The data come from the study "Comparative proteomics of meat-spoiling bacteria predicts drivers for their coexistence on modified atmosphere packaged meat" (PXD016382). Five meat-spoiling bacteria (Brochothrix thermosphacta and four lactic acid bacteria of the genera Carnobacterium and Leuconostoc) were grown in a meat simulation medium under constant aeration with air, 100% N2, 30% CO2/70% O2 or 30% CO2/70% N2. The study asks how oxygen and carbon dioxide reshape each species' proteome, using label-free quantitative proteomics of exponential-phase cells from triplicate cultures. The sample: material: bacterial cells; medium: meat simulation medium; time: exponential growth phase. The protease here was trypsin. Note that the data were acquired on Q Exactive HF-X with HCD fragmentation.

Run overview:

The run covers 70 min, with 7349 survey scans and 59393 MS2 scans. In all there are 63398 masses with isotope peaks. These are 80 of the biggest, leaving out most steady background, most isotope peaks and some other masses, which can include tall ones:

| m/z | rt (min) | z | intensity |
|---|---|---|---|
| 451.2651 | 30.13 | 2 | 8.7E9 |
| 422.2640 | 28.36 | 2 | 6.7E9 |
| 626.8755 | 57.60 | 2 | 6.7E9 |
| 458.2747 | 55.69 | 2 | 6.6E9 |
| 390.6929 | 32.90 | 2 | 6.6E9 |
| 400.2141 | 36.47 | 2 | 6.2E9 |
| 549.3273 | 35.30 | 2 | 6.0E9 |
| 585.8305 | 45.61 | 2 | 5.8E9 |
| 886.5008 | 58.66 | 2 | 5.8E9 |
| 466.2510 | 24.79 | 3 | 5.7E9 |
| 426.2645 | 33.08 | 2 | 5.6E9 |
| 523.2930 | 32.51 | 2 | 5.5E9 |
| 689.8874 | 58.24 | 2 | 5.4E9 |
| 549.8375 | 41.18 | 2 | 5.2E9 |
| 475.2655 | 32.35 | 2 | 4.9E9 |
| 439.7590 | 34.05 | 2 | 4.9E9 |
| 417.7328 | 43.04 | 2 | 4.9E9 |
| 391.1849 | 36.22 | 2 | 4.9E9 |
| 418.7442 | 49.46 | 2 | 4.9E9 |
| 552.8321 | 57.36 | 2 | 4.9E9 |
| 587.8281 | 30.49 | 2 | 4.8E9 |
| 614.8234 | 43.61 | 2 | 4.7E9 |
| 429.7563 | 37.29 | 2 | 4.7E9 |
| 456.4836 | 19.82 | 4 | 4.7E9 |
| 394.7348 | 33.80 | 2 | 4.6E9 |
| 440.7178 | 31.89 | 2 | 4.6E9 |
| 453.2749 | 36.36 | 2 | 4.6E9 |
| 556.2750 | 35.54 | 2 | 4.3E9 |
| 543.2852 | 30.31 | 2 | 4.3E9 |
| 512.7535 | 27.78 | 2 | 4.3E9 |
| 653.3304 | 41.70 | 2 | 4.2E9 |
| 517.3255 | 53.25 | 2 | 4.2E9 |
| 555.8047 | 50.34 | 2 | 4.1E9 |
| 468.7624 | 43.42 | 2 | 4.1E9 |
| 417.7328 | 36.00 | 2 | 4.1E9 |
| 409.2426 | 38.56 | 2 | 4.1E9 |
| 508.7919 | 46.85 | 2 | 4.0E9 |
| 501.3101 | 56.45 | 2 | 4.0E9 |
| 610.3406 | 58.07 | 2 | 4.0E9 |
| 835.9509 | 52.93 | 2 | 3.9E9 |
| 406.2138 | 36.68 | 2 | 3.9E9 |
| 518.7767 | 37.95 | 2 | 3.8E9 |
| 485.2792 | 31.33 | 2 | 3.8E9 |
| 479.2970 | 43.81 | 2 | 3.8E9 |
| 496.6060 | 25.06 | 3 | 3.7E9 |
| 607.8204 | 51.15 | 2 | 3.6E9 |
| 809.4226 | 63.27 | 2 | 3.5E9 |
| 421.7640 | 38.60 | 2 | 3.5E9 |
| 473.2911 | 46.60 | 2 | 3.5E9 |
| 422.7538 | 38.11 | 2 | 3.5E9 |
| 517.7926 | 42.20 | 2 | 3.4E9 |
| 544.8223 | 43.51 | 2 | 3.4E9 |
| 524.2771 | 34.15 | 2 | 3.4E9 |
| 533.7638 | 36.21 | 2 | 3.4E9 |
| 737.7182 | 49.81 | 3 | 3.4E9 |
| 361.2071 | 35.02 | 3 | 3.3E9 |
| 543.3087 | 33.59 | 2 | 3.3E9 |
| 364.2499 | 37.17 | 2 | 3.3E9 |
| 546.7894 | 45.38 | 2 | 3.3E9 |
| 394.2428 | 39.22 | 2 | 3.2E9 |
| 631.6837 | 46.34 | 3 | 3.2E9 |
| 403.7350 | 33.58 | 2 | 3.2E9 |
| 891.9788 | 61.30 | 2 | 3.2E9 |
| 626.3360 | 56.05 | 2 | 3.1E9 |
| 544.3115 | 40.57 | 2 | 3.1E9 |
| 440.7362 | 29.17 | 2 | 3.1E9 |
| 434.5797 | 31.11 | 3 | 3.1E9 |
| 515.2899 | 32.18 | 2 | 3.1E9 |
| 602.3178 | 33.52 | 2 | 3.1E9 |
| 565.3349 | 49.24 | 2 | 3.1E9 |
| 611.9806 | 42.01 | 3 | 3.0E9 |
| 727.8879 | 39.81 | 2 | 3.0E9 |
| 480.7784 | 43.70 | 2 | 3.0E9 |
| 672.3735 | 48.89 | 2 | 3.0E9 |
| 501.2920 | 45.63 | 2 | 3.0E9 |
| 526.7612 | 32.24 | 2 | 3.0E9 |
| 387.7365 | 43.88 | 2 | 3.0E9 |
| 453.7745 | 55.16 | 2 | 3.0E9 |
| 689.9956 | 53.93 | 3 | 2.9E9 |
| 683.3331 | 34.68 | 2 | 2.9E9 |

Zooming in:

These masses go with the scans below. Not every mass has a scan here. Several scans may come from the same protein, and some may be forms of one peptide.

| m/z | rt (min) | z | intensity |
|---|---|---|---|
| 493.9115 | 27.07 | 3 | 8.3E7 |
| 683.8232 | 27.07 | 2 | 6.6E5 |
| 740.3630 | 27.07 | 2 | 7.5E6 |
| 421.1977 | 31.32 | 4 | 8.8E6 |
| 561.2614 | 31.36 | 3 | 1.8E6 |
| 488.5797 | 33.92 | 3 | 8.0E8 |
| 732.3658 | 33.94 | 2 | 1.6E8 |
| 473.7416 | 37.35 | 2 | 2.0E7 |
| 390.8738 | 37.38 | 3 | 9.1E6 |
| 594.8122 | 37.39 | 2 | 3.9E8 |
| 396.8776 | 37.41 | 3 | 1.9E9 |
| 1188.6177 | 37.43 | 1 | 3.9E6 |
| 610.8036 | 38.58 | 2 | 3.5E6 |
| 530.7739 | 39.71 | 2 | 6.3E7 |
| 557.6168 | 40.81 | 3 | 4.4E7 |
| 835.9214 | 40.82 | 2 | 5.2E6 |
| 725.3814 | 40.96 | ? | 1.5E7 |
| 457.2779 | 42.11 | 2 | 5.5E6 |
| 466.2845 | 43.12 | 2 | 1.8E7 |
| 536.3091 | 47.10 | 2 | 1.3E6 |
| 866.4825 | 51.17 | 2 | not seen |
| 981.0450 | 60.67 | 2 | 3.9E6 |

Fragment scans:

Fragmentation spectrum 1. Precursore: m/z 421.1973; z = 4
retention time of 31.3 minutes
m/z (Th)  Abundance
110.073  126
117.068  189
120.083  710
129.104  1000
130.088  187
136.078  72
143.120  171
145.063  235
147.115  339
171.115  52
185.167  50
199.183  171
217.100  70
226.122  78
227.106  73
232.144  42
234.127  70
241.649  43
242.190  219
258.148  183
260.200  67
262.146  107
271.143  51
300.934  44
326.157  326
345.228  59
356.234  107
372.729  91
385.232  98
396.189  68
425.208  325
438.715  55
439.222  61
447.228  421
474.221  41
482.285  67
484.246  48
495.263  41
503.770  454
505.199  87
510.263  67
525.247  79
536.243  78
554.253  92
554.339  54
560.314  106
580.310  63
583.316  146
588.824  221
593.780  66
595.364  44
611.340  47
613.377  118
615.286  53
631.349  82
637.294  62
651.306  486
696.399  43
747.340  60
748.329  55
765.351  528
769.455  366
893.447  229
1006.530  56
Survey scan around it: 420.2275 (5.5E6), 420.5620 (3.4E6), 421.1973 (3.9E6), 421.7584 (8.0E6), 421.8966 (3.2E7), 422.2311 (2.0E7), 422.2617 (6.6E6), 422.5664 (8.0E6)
Labelled peaks:
110.073,imm. H
120.083,imm. F
232.144,y2
234.127,a2
241.649,y4(2+)
345.228,y3
396.189,y10(3+)
439.222,y7(2+)
474.221,y12(3+)
482.285,y4
525.247,y9(2+)
593.780,y10(2+)
611.340,y5
637.294,y11(2+)
Plausible peptides: {"FNFSHGDHEEHLGR": 0.99}
Likely also present: SGIIKNPEYDK [z=3] - b2 145.063, y1 147.115, b3 258.148, y3 425.208, y4 554.253, b6 613.377, y5 651.306, y6 765.351, y7 893.447, y8 1006.530

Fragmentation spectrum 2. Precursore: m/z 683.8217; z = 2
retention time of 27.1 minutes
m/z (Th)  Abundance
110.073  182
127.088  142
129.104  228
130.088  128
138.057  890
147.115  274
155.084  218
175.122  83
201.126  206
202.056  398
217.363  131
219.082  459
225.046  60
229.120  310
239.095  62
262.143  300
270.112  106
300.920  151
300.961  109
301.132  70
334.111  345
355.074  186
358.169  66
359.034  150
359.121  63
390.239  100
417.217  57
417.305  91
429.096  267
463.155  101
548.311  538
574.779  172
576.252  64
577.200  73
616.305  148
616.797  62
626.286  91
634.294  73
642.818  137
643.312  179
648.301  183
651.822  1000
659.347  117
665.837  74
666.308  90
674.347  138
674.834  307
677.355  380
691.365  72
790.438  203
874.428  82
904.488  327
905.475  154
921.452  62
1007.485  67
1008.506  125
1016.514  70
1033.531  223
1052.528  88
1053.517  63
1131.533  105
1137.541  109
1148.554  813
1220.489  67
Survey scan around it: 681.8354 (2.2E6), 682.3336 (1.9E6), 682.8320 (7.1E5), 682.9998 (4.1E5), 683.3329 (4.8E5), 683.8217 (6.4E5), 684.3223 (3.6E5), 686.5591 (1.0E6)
Labelled peaks:
129.104,y1-H2O
130.088,y1-NH3
147.115,y1
155.084,b2-CH4SO
219.082,b2
262.143,y2
270.112,b3-CH4SO
334.111,b3
390.239,y3
463.155,b4
548.311,y5
574.779,y10(2+)
577.200,b5
616.305,y11-CH4SO(2+)
626.286,b6-CH4SO
648.301,y11(2+)
651.822,prec-CH4SO(2+)
659.347,y6-H2O
677.355,y6
790.438,y7
904.488,y8
1033.531,y9
1131.533,y10-NH3
1148.554,y10
Plausible peptides: {"AM[+15.9949]DENLEGTKDK": 0.99}

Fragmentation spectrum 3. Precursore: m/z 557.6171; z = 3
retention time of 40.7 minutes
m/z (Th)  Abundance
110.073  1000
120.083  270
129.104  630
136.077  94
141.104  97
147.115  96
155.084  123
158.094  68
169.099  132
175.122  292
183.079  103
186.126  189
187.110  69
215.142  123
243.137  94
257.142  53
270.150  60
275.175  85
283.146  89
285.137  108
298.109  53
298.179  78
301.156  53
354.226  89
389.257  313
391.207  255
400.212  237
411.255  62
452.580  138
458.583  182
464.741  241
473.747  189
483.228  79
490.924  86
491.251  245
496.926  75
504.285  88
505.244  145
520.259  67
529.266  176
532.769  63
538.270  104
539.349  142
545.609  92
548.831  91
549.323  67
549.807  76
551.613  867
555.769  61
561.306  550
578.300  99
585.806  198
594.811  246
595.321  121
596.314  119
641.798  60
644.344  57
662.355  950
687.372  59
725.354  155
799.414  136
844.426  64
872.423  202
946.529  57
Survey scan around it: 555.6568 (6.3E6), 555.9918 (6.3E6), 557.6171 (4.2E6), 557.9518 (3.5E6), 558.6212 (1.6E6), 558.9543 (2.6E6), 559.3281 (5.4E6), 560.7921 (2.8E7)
Labelled peaks:
110.073,imm. H
120.083,imm. F
155.084,a2
158.094,y1-NH3
175.122,y1
183.079,b2
186.126,y3-H2O(2+)
215.142,TL internal
243.137,IE internal
257.142,FH-CO internal
285.137,FH internal
298.109,b3
301.156,DGK internal
389.257,y3
391.207,y7-H2O(2+)
400.212,y7(2+)
458.583,y12(3+)
464.741,y8-H2O(2+)
473.747,y8(2+)
483.228,b5
496.926,y13(3+)
504.285,y4
505.244,b9(2+)
529.266,y9-H2O(2+)
538.270,y9(2+)
551.613,prec-H2O(3+)
555.769,b10(2+)
561.306,y5
578.300,b6-H2O
585.806,y10-H2O(2+)
594.811,y10(2+)
596.314,b6
641.798,b12(2+)
644.344,y6-H2O
662.355,y6
687.372,y12(2+)
725.354,b7
799.414,y7
844.426,a8
872.423,b8
Plausible peptides: {"[-17.0265]-QADGKIEFHTGDTLR": 0.99}

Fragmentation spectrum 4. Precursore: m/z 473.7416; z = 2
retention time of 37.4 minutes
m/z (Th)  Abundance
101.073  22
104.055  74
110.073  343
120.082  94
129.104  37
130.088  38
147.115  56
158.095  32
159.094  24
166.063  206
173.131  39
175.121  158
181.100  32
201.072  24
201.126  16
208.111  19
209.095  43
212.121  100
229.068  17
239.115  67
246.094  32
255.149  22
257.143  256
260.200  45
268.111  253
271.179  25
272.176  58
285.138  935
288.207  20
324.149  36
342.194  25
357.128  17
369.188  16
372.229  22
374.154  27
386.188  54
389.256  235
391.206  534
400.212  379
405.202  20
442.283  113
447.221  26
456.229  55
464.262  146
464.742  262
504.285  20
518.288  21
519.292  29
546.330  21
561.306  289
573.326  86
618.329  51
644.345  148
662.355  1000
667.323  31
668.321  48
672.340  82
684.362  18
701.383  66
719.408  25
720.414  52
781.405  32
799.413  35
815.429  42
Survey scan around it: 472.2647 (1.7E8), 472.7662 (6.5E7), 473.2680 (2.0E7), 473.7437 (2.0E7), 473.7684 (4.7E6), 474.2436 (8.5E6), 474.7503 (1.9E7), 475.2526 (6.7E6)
Compared with scan 3, this peptide measures about 724.36 Da lighter. The peaks in common include scan 3's y1, y3, y4, y5, y6, y7 and y7(2+).
Labelled peaks:
110.073,imm. H
120.082,imm. F
158.095,y1-NH3
175.121,y1
239.115,HT internal
257.143,a2
271.179,y2-NH3
285.138,b2
288.207,y2
372.229,y3-NH3
386.188,b3
389.256,y3
391.206,y7-H2O(2+)
400.212,y7(2+)
464.742,prec-H2O(2+)
504.285,y4
561.306,y5
644.345,y6-H2O
662.355,y6
781.405,y7-H2O
799.413,y7
Plausible peptides: {"FHTGDTLR": 0.90}

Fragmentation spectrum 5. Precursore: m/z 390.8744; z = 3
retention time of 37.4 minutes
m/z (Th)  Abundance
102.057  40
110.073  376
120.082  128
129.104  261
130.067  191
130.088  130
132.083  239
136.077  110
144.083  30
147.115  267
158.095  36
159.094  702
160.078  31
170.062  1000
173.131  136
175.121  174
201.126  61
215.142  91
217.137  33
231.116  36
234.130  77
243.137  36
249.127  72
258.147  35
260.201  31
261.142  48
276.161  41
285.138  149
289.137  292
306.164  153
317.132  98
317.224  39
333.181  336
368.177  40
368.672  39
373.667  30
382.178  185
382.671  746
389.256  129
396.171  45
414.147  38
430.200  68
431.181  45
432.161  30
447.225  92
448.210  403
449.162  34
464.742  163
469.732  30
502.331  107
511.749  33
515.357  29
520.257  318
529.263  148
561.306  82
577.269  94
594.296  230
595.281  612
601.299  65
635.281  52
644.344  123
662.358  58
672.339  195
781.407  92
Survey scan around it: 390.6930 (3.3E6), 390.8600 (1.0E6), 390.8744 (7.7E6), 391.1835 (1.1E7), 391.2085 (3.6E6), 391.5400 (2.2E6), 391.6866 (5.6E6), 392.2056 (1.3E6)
Against scan 4, the neutral mass is about 224.13 Da heavier. Recurring here: scan 4's y1, y3 and y5.
Labelled peaks:
102.057,imm. E
110.073,imm. H
120.082,imm. F
158.095,y1-NH3
175.121,y1
215.142,a2
243.137,b2
261.142,y7(3+)
368.177,FHT[-18.0106] internal
389.256,y3
464.742,y8(2+)
520.257,y9-H2O(2+)
529.263,y9(2+)
561.306,y5
644.344,y6
781.407,y7
Plausible peptides: {"IEFHT[-18.0106]GDTLR": 0.85}

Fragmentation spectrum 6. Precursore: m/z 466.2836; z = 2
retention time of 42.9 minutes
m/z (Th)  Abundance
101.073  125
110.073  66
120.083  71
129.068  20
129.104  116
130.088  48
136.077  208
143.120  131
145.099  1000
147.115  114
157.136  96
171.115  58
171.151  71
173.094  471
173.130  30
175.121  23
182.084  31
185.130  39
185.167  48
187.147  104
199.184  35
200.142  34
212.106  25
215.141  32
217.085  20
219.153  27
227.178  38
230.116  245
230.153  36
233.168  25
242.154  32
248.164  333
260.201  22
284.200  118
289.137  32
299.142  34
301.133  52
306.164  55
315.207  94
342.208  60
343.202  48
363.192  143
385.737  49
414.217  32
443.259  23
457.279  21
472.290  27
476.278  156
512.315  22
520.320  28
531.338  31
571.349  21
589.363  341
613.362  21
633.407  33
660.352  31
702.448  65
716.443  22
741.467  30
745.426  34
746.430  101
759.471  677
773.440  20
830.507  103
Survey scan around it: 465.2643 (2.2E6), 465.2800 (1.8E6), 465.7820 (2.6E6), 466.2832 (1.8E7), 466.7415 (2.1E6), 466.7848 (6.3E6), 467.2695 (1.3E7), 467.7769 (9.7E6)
Labelled peaks:
101.073,AG-CO internal
129.068,AG internal
129.104,y1-H2O
130.088,y1-NH3
143.120,GI-CO internal
145.099,a2
147.115,y1
171.115,GI internal
173.094,b2
199.184,IL-CO internal
212.106,b3-H2O
217.085,DT internal
227.178,IL internal
230.116,b3
230.153,y2-H2O
242.154,AGI internal
248.164,y2
284.200,GIL internal
315.207,a4
342.208,LLD internal
343.202,b4
363.192,y3
443.259,LLDT internal
457.279,prec-H2O(2+)
476.278,y4
571.349,y5-H2O
589.363,y5
702.448,y6
741.467,y7-H2O
759.471,y7
830.507,y8
Plausible peptides: {"TAGILLDTK": 0.99}

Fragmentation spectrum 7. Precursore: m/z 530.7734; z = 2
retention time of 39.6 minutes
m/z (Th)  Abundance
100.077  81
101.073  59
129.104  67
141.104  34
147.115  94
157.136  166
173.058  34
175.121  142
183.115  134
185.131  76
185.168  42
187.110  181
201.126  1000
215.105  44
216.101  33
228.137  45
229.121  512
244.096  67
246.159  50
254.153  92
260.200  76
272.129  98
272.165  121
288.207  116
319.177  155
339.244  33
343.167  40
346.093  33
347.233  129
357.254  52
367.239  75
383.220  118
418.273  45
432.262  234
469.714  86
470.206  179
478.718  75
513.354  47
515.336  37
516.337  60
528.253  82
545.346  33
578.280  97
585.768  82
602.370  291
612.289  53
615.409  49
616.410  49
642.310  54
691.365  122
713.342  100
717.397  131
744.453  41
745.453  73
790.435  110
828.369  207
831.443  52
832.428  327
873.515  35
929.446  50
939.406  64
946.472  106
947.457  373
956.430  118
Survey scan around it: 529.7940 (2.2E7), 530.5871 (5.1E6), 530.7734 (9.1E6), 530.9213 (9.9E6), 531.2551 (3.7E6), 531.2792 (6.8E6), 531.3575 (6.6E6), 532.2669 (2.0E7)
Labelled peaks:
173.058,DG internal
175.121,y1
201.126,a2
229.121,b2
319.177,y3
346.093,DN[+0.9840]D internal
432.262,y4
545.346,y5
602.370,y6
717.397,y7
832.428,y8
929.446,y9-H2O
947.457,y9
Plausible peptides: {"IDN[+0.9840]DGILGSR": 0.98}

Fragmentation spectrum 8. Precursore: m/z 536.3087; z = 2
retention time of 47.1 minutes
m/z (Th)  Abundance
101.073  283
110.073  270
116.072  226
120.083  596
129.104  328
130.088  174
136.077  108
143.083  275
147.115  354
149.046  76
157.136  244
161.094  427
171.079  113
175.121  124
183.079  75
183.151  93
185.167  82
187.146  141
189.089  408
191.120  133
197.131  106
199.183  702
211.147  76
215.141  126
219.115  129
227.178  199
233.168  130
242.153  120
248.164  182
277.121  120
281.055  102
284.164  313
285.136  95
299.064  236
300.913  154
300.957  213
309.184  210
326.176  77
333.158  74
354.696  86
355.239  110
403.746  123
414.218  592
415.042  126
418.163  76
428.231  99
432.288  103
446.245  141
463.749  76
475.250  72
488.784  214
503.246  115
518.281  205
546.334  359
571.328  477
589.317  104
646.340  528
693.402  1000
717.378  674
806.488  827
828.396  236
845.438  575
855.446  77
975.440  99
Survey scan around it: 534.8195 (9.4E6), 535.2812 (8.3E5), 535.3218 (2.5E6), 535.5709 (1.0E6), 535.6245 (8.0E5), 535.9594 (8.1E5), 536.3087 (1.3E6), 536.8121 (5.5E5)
Labelled peaks:
101.073,imm. Q
120.083,imm. F
175.121,y1
199.183,a2
227.178,b2
355.239,b3
518.281,y4
589.317,y5
646.340,y6
717.378,y7
845.438,y8
Plausible peptides: {"LIQAGAN[-17.0265]VFR": 0.70}

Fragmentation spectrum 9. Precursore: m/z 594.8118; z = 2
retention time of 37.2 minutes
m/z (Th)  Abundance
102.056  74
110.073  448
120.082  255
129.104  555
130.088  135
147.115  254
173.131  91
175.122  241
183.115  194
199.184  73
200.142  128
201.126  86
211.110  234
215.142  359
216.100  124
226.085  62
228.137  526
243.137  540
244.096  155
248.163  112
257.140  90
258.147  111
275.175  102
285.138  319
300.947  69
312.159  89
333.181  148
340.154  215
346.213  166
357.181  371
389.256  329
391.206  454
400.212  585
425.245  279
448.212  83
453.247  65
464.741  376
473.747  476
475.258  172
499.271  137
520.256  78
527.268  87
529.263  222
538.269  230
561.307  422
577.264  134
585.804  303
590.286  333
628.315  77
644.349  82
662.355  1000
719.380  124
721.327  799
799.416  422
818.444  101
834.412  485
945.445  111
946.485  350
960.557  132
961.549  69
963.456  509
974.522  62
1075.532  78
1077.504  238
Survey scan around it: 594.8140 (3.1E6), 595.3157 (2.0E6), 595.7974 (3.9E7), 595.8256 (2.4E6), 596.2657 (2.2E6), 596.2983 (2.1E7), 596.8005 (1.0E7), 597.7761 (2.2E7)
Against scan 5, the neutral mass is about 18.01 Da heavier. The peaks in common include scan 5's b2, y1, y3 and y5. Shifted by that mass, divided by the ion's charge: that scan's y6 to 662.355, y7 to 799.416, y8(2+) to 473.747, y9(2+) to 538.269.
Labelled peaks:
102.056,imm. E
110.073,imm. H
120.082,imm. F
175.122,y1
215.142,a2
243.137,b2
285.138,FH internal
389.256,y3
391.206,y7-H2O(2+)
400.212,y7(2+)
464.741,y8-H2O(2+)
473.747,y8(2+)
499.271,a4
527.268,b4
529.263,y9-H2O(2+)
538.269,y9(2+)
561.307,y5
585.804,prec-H2O(2+)
628.315,b5
644.349,y6-H2O
662.355,y6
799.416,y7
946.485,y8
1075.532,y9
Plausible peptides: {"IEFHTGDTLR": 0.99}
Likely also present: LNELMDEAQK [z=2] - y1 147.115, b2 228.137, y2 275.175, y3 346.213, b3 357.181, y4 475.258, y5 590.286, y6 721.327, y7 834.412, y8 963.456, y9 1077.504

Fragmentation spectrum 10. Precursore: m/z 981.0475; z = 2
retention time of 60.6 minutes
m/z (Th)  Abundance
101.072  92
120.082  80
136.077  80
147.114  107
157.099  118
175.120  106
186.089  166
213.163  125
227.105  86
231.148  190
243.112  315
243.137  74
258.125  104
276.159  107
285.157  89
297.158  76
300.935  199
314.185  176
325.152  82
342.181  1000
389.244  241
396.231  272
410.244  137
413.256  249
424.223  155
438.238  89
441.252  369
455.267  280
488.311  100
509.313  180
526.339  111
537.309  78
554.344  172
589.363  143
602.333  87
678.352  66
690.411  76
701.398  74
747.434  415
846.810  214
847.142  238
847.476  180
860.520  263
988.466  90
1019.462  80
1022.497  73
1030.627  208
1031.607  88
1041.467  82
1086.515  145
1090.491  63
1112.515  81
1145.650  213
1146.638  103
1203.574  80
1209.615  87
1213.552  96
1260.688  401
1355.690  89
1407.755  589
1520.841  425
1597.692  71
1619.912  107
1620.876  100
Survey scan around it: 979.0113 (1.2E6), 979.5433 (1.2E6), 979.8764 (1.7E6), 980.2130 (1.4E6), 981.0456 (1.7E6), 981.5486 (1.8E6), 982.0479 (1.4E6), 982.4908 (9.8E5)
Labelled peaks:
101.072,imm. Q
120.082,imm. F
147.114,y1
157.099,b2
186.089,GQ internal
213.163,VL internal
243.112,GGQ internal
243.137,LE internal
276.159,y2
285.157,GQV internal
314.185,a4
325.152,b4-NH3
342.181,b4
389.244,y3
413.256,a5
424.223,b5-NH3
441.252,b5
488.311,y4
537.309,b6-NH3
589.363,y5
690.411,y6
747.434,y7
860.520,y8
1030.627,y10
1145.650,y11
1260.688,y12
1355.690,b14-NH3
1407.755,y13
1520.841,y14
1619.912,y15
Plausible peptides: {"VGGQVLFDDGLLGTTVLEK": 0.99}

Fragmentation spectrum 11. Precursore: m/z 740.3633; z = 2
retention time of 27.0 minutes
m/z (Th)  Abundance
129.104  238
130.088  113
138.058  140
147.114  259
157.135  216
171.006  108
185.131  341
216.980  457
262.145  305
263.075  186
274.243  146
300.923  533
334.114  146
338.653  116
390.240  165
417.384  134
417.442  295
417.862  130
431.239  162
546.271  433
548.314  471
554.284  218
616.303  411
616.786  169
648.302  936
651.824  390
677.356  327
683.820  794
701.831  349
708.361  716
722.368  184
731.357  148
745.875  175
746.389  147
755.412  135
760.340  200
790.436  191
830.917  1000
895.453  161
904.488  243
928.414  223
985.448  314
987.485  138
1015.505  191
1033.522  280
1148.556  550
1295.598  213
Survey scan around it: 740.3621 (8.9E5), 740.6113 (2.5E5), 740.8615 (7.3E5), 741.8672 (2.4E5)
Against scan 2, the neutral mass is about 113.08 Da heavier. The two peak together, so the shorter may have broken off the longer in the ion source. Recurring here: scan 2's y3, y5, y6, y7, y8, y9, y10 and y11(2+).
Labelled peaks:
129.104,y1-H2O
130.088,y1-NH3
147.114,y1
157.135,a2
185.131,b2
262.145,y2
263.075,M[+15.9949]D internal
390.240,y3
548.314,y5
616.303,y11-CH4SO(2+)
648.302,y11(2+)
651.824,y12-CH4SO(2+)
677.356,y6
683.820,y12(2+)
708.361,prec-CH4SO(2+)
731.357,prec-H2O(2+)
790.436,y7
904.488,y8
1033.522,y9
1148.556,y10
1295.598,y11
Plausible peptides: {"IAM[+15.9949]DENLEGTKDK": 0.99}

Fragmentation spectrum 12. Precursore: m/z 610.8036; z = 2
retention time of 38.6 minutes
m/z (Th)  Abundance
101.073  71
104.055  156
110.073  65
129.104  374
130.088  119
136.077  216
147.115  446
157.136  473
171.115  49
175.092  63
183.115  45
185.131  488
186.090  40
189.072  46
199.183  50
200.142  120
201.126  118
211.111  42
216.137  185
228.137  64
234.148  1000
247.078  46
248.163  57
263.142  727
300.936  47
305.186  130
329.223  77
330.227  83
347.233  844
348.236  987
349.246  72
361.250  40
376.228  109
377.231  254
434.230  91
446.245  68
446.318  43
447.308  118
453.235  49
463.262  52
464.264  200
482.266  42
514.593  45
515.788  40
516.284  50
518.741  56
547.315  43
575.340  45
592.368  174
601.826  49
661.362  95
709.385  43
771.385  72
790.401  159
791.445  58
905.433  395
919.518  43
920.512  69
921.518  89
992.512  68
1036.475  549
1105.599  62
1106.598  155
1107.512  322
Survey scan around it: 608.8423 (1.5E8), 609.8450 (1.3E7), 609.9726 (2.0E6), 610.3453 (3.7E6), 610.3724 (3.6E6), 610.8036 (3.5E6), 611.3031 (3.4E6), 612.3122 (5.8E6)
Relative to scan 11, the neutral mass is about 259.12 Da lighter. Shared peaks include scan 11's b2 and y1. Moved by the same mass, divided by the ion's charge: scan 11's y11 to 1036.475 (y9 here), y11(2+) to 518.741 (y9(2+) here).
Labelled peaks:
104.055,imm. M
129.104,y1-H2O
130.088,y1-NH3
147.115,y1
157.136,a2
185.131,b2
248.163,y2
305.186,y3
434.230,y4
518.741,y9(2+)
547.315,y5
661.362,y6
790.401,y7
905.433,y8
1036.475,y9
1107.512,y10
Plausible peptides: {"IAMDENLEGTK": 0.99}

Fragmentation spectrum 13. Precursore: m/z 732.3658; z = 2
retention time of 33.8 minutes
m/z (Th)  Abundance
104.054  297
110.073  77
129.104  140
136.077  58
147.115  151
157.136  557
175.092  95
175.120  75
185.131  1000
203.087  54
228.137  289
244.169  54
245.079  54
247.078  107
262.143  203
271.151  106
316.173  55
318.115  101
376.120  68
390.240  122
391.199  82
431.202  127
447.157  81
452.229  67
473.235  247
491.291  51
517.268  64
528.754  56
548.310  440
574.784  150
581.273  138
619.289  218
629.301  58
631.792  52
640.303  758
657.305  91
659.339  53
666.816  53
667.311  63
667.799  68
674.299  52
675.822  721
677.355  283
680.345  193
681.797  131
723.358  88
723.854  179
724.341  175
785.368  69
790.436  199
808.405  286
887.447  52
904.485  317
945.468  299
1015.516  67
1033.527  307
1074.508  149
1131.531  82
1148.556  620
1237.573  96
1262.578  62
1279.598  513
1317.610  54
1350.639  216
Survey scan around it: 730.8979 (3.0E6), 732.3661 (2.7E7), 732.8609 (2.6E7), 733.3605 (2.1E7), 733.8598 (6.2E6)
Relative to scan 11, the neutral mass is about 15.99 Da lighter. Shared peaks include scan 11's y2, y3, y5, y6, y7, y8, y9 and y10. Shifted by that mass, divided by the ion's charge: that scan's y11 to 1279.598, y11(2+) to 640.303, y12(2+) to 675.822.
Labelled peaks:
104.054,imm. M
129.104,y1-H2O
147.115,y1
157.136,a2
175.092,AM-CO internal
185.131,b2
203.087,AM internal
245.079,DE internal
247.078,MD internal
262.143,y2
316.173,b3
318.115,AMD internal
376.120,MDE internal
390.240,y3
431.202,b4
447.157,AMDE internal
491.291,y4
517.268,y9(2+)
548.310,y5
574.784,y10(2+)
631.792,y11-NH3(2+)
640.303,y11(2+)
659.339,y6-H2O
666.816,y12-H2O(2+)
667.311,y12-NH3(2+)
675.822,y12(2+)
677.355,y6
723.358,prec-H2O(2+)
723.854,prec-NH3(2+)
790.436,y7
904.485,y8
1015.516,y9-H2O
1033.527,y9
1131.531,y10-NH3
1148.556,y10
1262.578,y11-NH3
1279.598,y11
1317.610,b12
1350.639,y12
Plausible peptides: {"IAMDENLEGTKDK": 0.99}
Likely also present: LNYEHQVENYR [z=2] - y1 175.120, b2 228.137, b3 391.199, y3 452.229, y4 581.273, b5 657.305, y5 680.345, b6 785.368, y6 808.405, y7 945.468, y8 1074.508, y9 1237.573

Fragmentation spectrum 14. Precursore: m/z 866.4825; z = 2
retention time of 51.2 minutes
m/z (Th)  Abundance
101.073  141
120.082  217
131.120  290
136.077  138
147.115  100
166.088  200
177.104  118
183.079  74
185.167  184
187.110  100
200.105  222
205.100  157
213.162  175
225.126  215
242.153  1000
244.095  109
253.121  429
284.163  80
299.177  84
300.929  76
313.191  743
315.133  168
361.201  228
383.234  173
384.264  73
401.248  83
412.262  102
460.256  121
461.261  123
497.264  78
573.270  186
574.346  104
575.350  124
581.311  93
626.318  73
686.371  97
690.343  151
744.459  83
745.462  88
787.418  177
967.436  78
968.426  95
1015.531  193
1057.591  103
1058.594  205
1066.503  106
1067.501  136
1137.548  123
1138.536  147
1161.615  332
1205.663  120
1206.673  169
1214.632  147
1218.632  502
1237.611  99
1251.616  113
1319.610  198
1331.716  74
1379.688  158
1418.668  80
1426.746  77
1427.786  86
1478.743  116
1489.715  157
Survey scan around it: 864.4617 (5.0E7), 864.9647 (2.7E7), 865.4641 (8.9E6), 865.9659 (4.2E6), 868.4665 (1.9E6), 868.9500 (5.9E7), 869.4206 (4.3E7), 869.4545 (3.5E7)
Labelled peaks:
147.115,y1
185.167,a2
213.162,b2
383.234,b4-H2O
401.248,b4
581.311,y11(2+)
1161.615,y11
1218.632,y12
1331.716,y13
Plausible peptides: {"IVSTLGPSSSDVETIVK": 0.90}

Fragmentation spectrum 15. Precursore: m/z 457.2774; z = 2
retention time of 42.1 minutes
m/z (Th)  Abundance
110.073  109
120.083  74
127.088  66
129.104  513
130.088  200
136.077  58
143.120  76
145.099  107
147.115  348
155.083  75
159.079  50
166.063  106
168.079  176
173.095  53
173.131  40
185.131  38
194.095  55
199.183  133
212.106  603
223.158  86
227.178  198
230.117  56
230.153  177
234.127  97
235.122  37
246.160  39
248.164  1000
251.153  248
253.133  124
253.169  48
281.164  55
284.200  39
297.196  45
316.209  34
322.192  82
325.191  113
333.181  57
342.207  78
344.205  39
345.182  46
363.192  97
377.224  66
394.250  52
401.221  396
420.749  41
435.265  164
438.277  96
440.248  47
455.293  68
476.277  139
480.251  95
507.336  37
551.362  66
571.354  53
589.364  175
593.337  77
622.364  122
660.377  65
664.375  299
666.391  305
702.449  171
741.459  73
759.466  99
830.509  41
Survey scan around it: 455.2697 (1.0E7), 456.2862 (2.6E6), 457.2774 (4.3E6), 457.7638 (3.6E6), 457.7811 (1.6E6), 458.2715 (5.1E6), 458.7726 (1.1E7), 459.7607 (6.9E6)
Against scan 6, this peptide measures about 18.01 Da lighter. Shared peaks include that scan's y1, y2, y3, y4, y5, y6, y7 and y8. Moved by the same mass: that scan's b2 to 155.083, b3 to 212.106, b4 to 325.191.
Labelled peaks:
127.088,a2
129.104,y1-H2O
130.088,y1-NH3
147.115,y1
155.083,b2
194.095,b3-H2O
199.183,IL-CO internal
212.106,b3
227.178,IL internal
230.153,y2-H2O
248.164,y2
284.200,GIL internal
297.196,a4
325.191,b4
342.207,LLD internal
345.182,y3-H2O
363.192,y3
438.277,b5
455.293,ILLD internal
476.277,y4
551.362,b6
571.354,y5-H2O
589.364,y5
666.391,b7
702.449,y6
741.459,y7-H2O
759.466,y7
830.509,y8
Plausible peptides: {"T[-18.0106]AGILLDTK": 0.90}

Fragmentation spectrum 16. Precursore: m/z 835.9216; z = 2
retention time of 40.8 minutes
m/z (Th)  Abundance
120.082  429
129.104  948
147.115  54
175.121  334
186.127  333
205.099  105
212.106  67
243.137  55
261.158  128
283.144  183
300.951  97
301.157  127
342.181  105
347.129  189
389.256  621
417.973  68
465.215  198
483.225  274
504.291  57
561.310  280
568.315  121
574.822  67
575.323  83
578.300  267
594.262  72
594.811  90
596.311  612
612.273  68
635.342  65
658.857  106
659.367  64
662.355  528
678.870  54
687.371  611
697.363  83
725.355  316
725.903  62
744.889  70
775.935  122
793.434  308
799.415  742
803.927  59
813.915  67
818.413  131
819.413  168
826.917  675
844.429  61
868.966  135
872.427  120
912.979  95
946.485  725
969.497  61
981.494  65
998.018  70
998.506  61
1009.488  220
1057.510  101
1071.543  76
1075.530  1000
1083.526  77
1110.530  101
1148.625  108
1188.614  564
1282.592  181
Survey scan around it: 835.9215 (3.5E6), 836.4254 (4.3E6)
The same neutral mass as scan 3, in a different charge state and at about the same time. Shared peaks include that scan's b8, y1, y3, y5, y6, y7, y10(2+) and y12(2+).
Labelled peaks:
120.082,imm. F
175.121,y1
186.127,GK internal
243.137,IE internal
301.157,DGK internal
389.256,y3
465.215,b5-H2O
483.225,b5
561.310,y5
568.315,a6
578.300,b6-H2O
594.811,y10(2+)
596.311,b6
658.857,y11(2+)
662.355,y6
687.371,y12(2+)
697.363,a7
725.355,b7
744.889,y13(2+)
799.415,y7
826.917,prec-H2O(2+)
844.429,a8
872.427,b8
946.485,y8
981.494,a9
1009.488,b9
1057.510,y9-H2O
1075.530,y9
1110.530,b10
1188.614,y10
1282.592,b12
Plausible peptides: {"[-17.0265]-QADGKIEFHTGDTLR": 0.99}

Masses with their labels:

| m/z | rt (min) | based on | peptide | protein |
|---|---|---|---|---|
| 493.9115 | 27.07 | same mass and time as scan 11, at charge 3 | IAM[+15.9949]DENLEGTKDK | pyk |
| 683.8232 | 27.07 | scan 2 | AM[+15.9949]DENLEGTKDK | pyk |
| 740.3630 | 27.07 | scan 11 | IAM[+15.9949]DENLEGTKDK | pyk |
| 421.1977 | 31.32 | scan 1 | FNFSHGDHEEHLGR | pyk |
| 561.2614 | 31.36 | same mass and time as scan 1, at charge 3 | FNFSHGDHEEHLGR | pyk |
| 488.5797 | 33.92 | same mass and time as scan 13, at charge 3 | IAMDENLEGTKDK | pyk |
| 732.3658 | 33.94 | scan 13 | IAMDENLEGTKDK | pyk |
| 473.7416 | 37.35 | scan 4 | FHTGDTLR | pyk |
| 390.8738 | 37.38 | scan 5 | IEFHT[-18.0106]GDTLR | pyk |
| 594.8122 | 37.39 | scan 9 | IEFHTGDTLR | pyk |
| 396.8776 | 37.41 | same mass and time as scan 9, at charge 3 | IEFHTGDTLR | pyk |
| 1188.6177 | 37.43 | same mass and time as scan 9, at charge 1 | IEFHTGDTLR | pyk |
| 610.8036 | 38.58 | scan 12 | IAMDENLEGTK | pyk |
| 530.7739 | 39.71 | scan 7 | IDN[+0.9840]DGILGSR | pyk |
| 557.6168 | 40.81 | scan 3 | [-17.0265]-QADGKIEFHTGDTLR | pyk |
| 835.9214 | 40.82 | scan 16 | [-17.0265]-QADGKIEFHTGDTLR | pyk |
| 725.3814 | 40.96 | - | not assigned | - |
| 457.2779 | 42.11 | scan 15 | T[-18.0106]AGILLDTK | pyk |
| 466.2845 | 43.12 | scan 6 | TAGILLDTK | pyk |
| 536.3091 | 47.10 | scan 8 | LIQAGAN[-17.0265]VFR (uncertain) | pyk, if the peptide is right |
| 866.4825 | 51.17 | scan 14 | IVSTLGPSSSDVETIVK | pyk |
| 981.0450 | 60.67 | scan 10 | VGGQVLFDDGLLGTTVLEK | pyk |

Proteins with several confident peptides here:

- Scans 1, 2, 3, 4, 5, 6, 7, 9, 10, 11, 12, 13, 14, 15 and 16: 11 peptides of Pyruvate kinase (pyk, A0A9Q3SY73). These scans cover residues 6-22, 33-46, 60-68, 77-104, 118-136 and 147-156 of its 473 residues. Scan 8 may belong here too.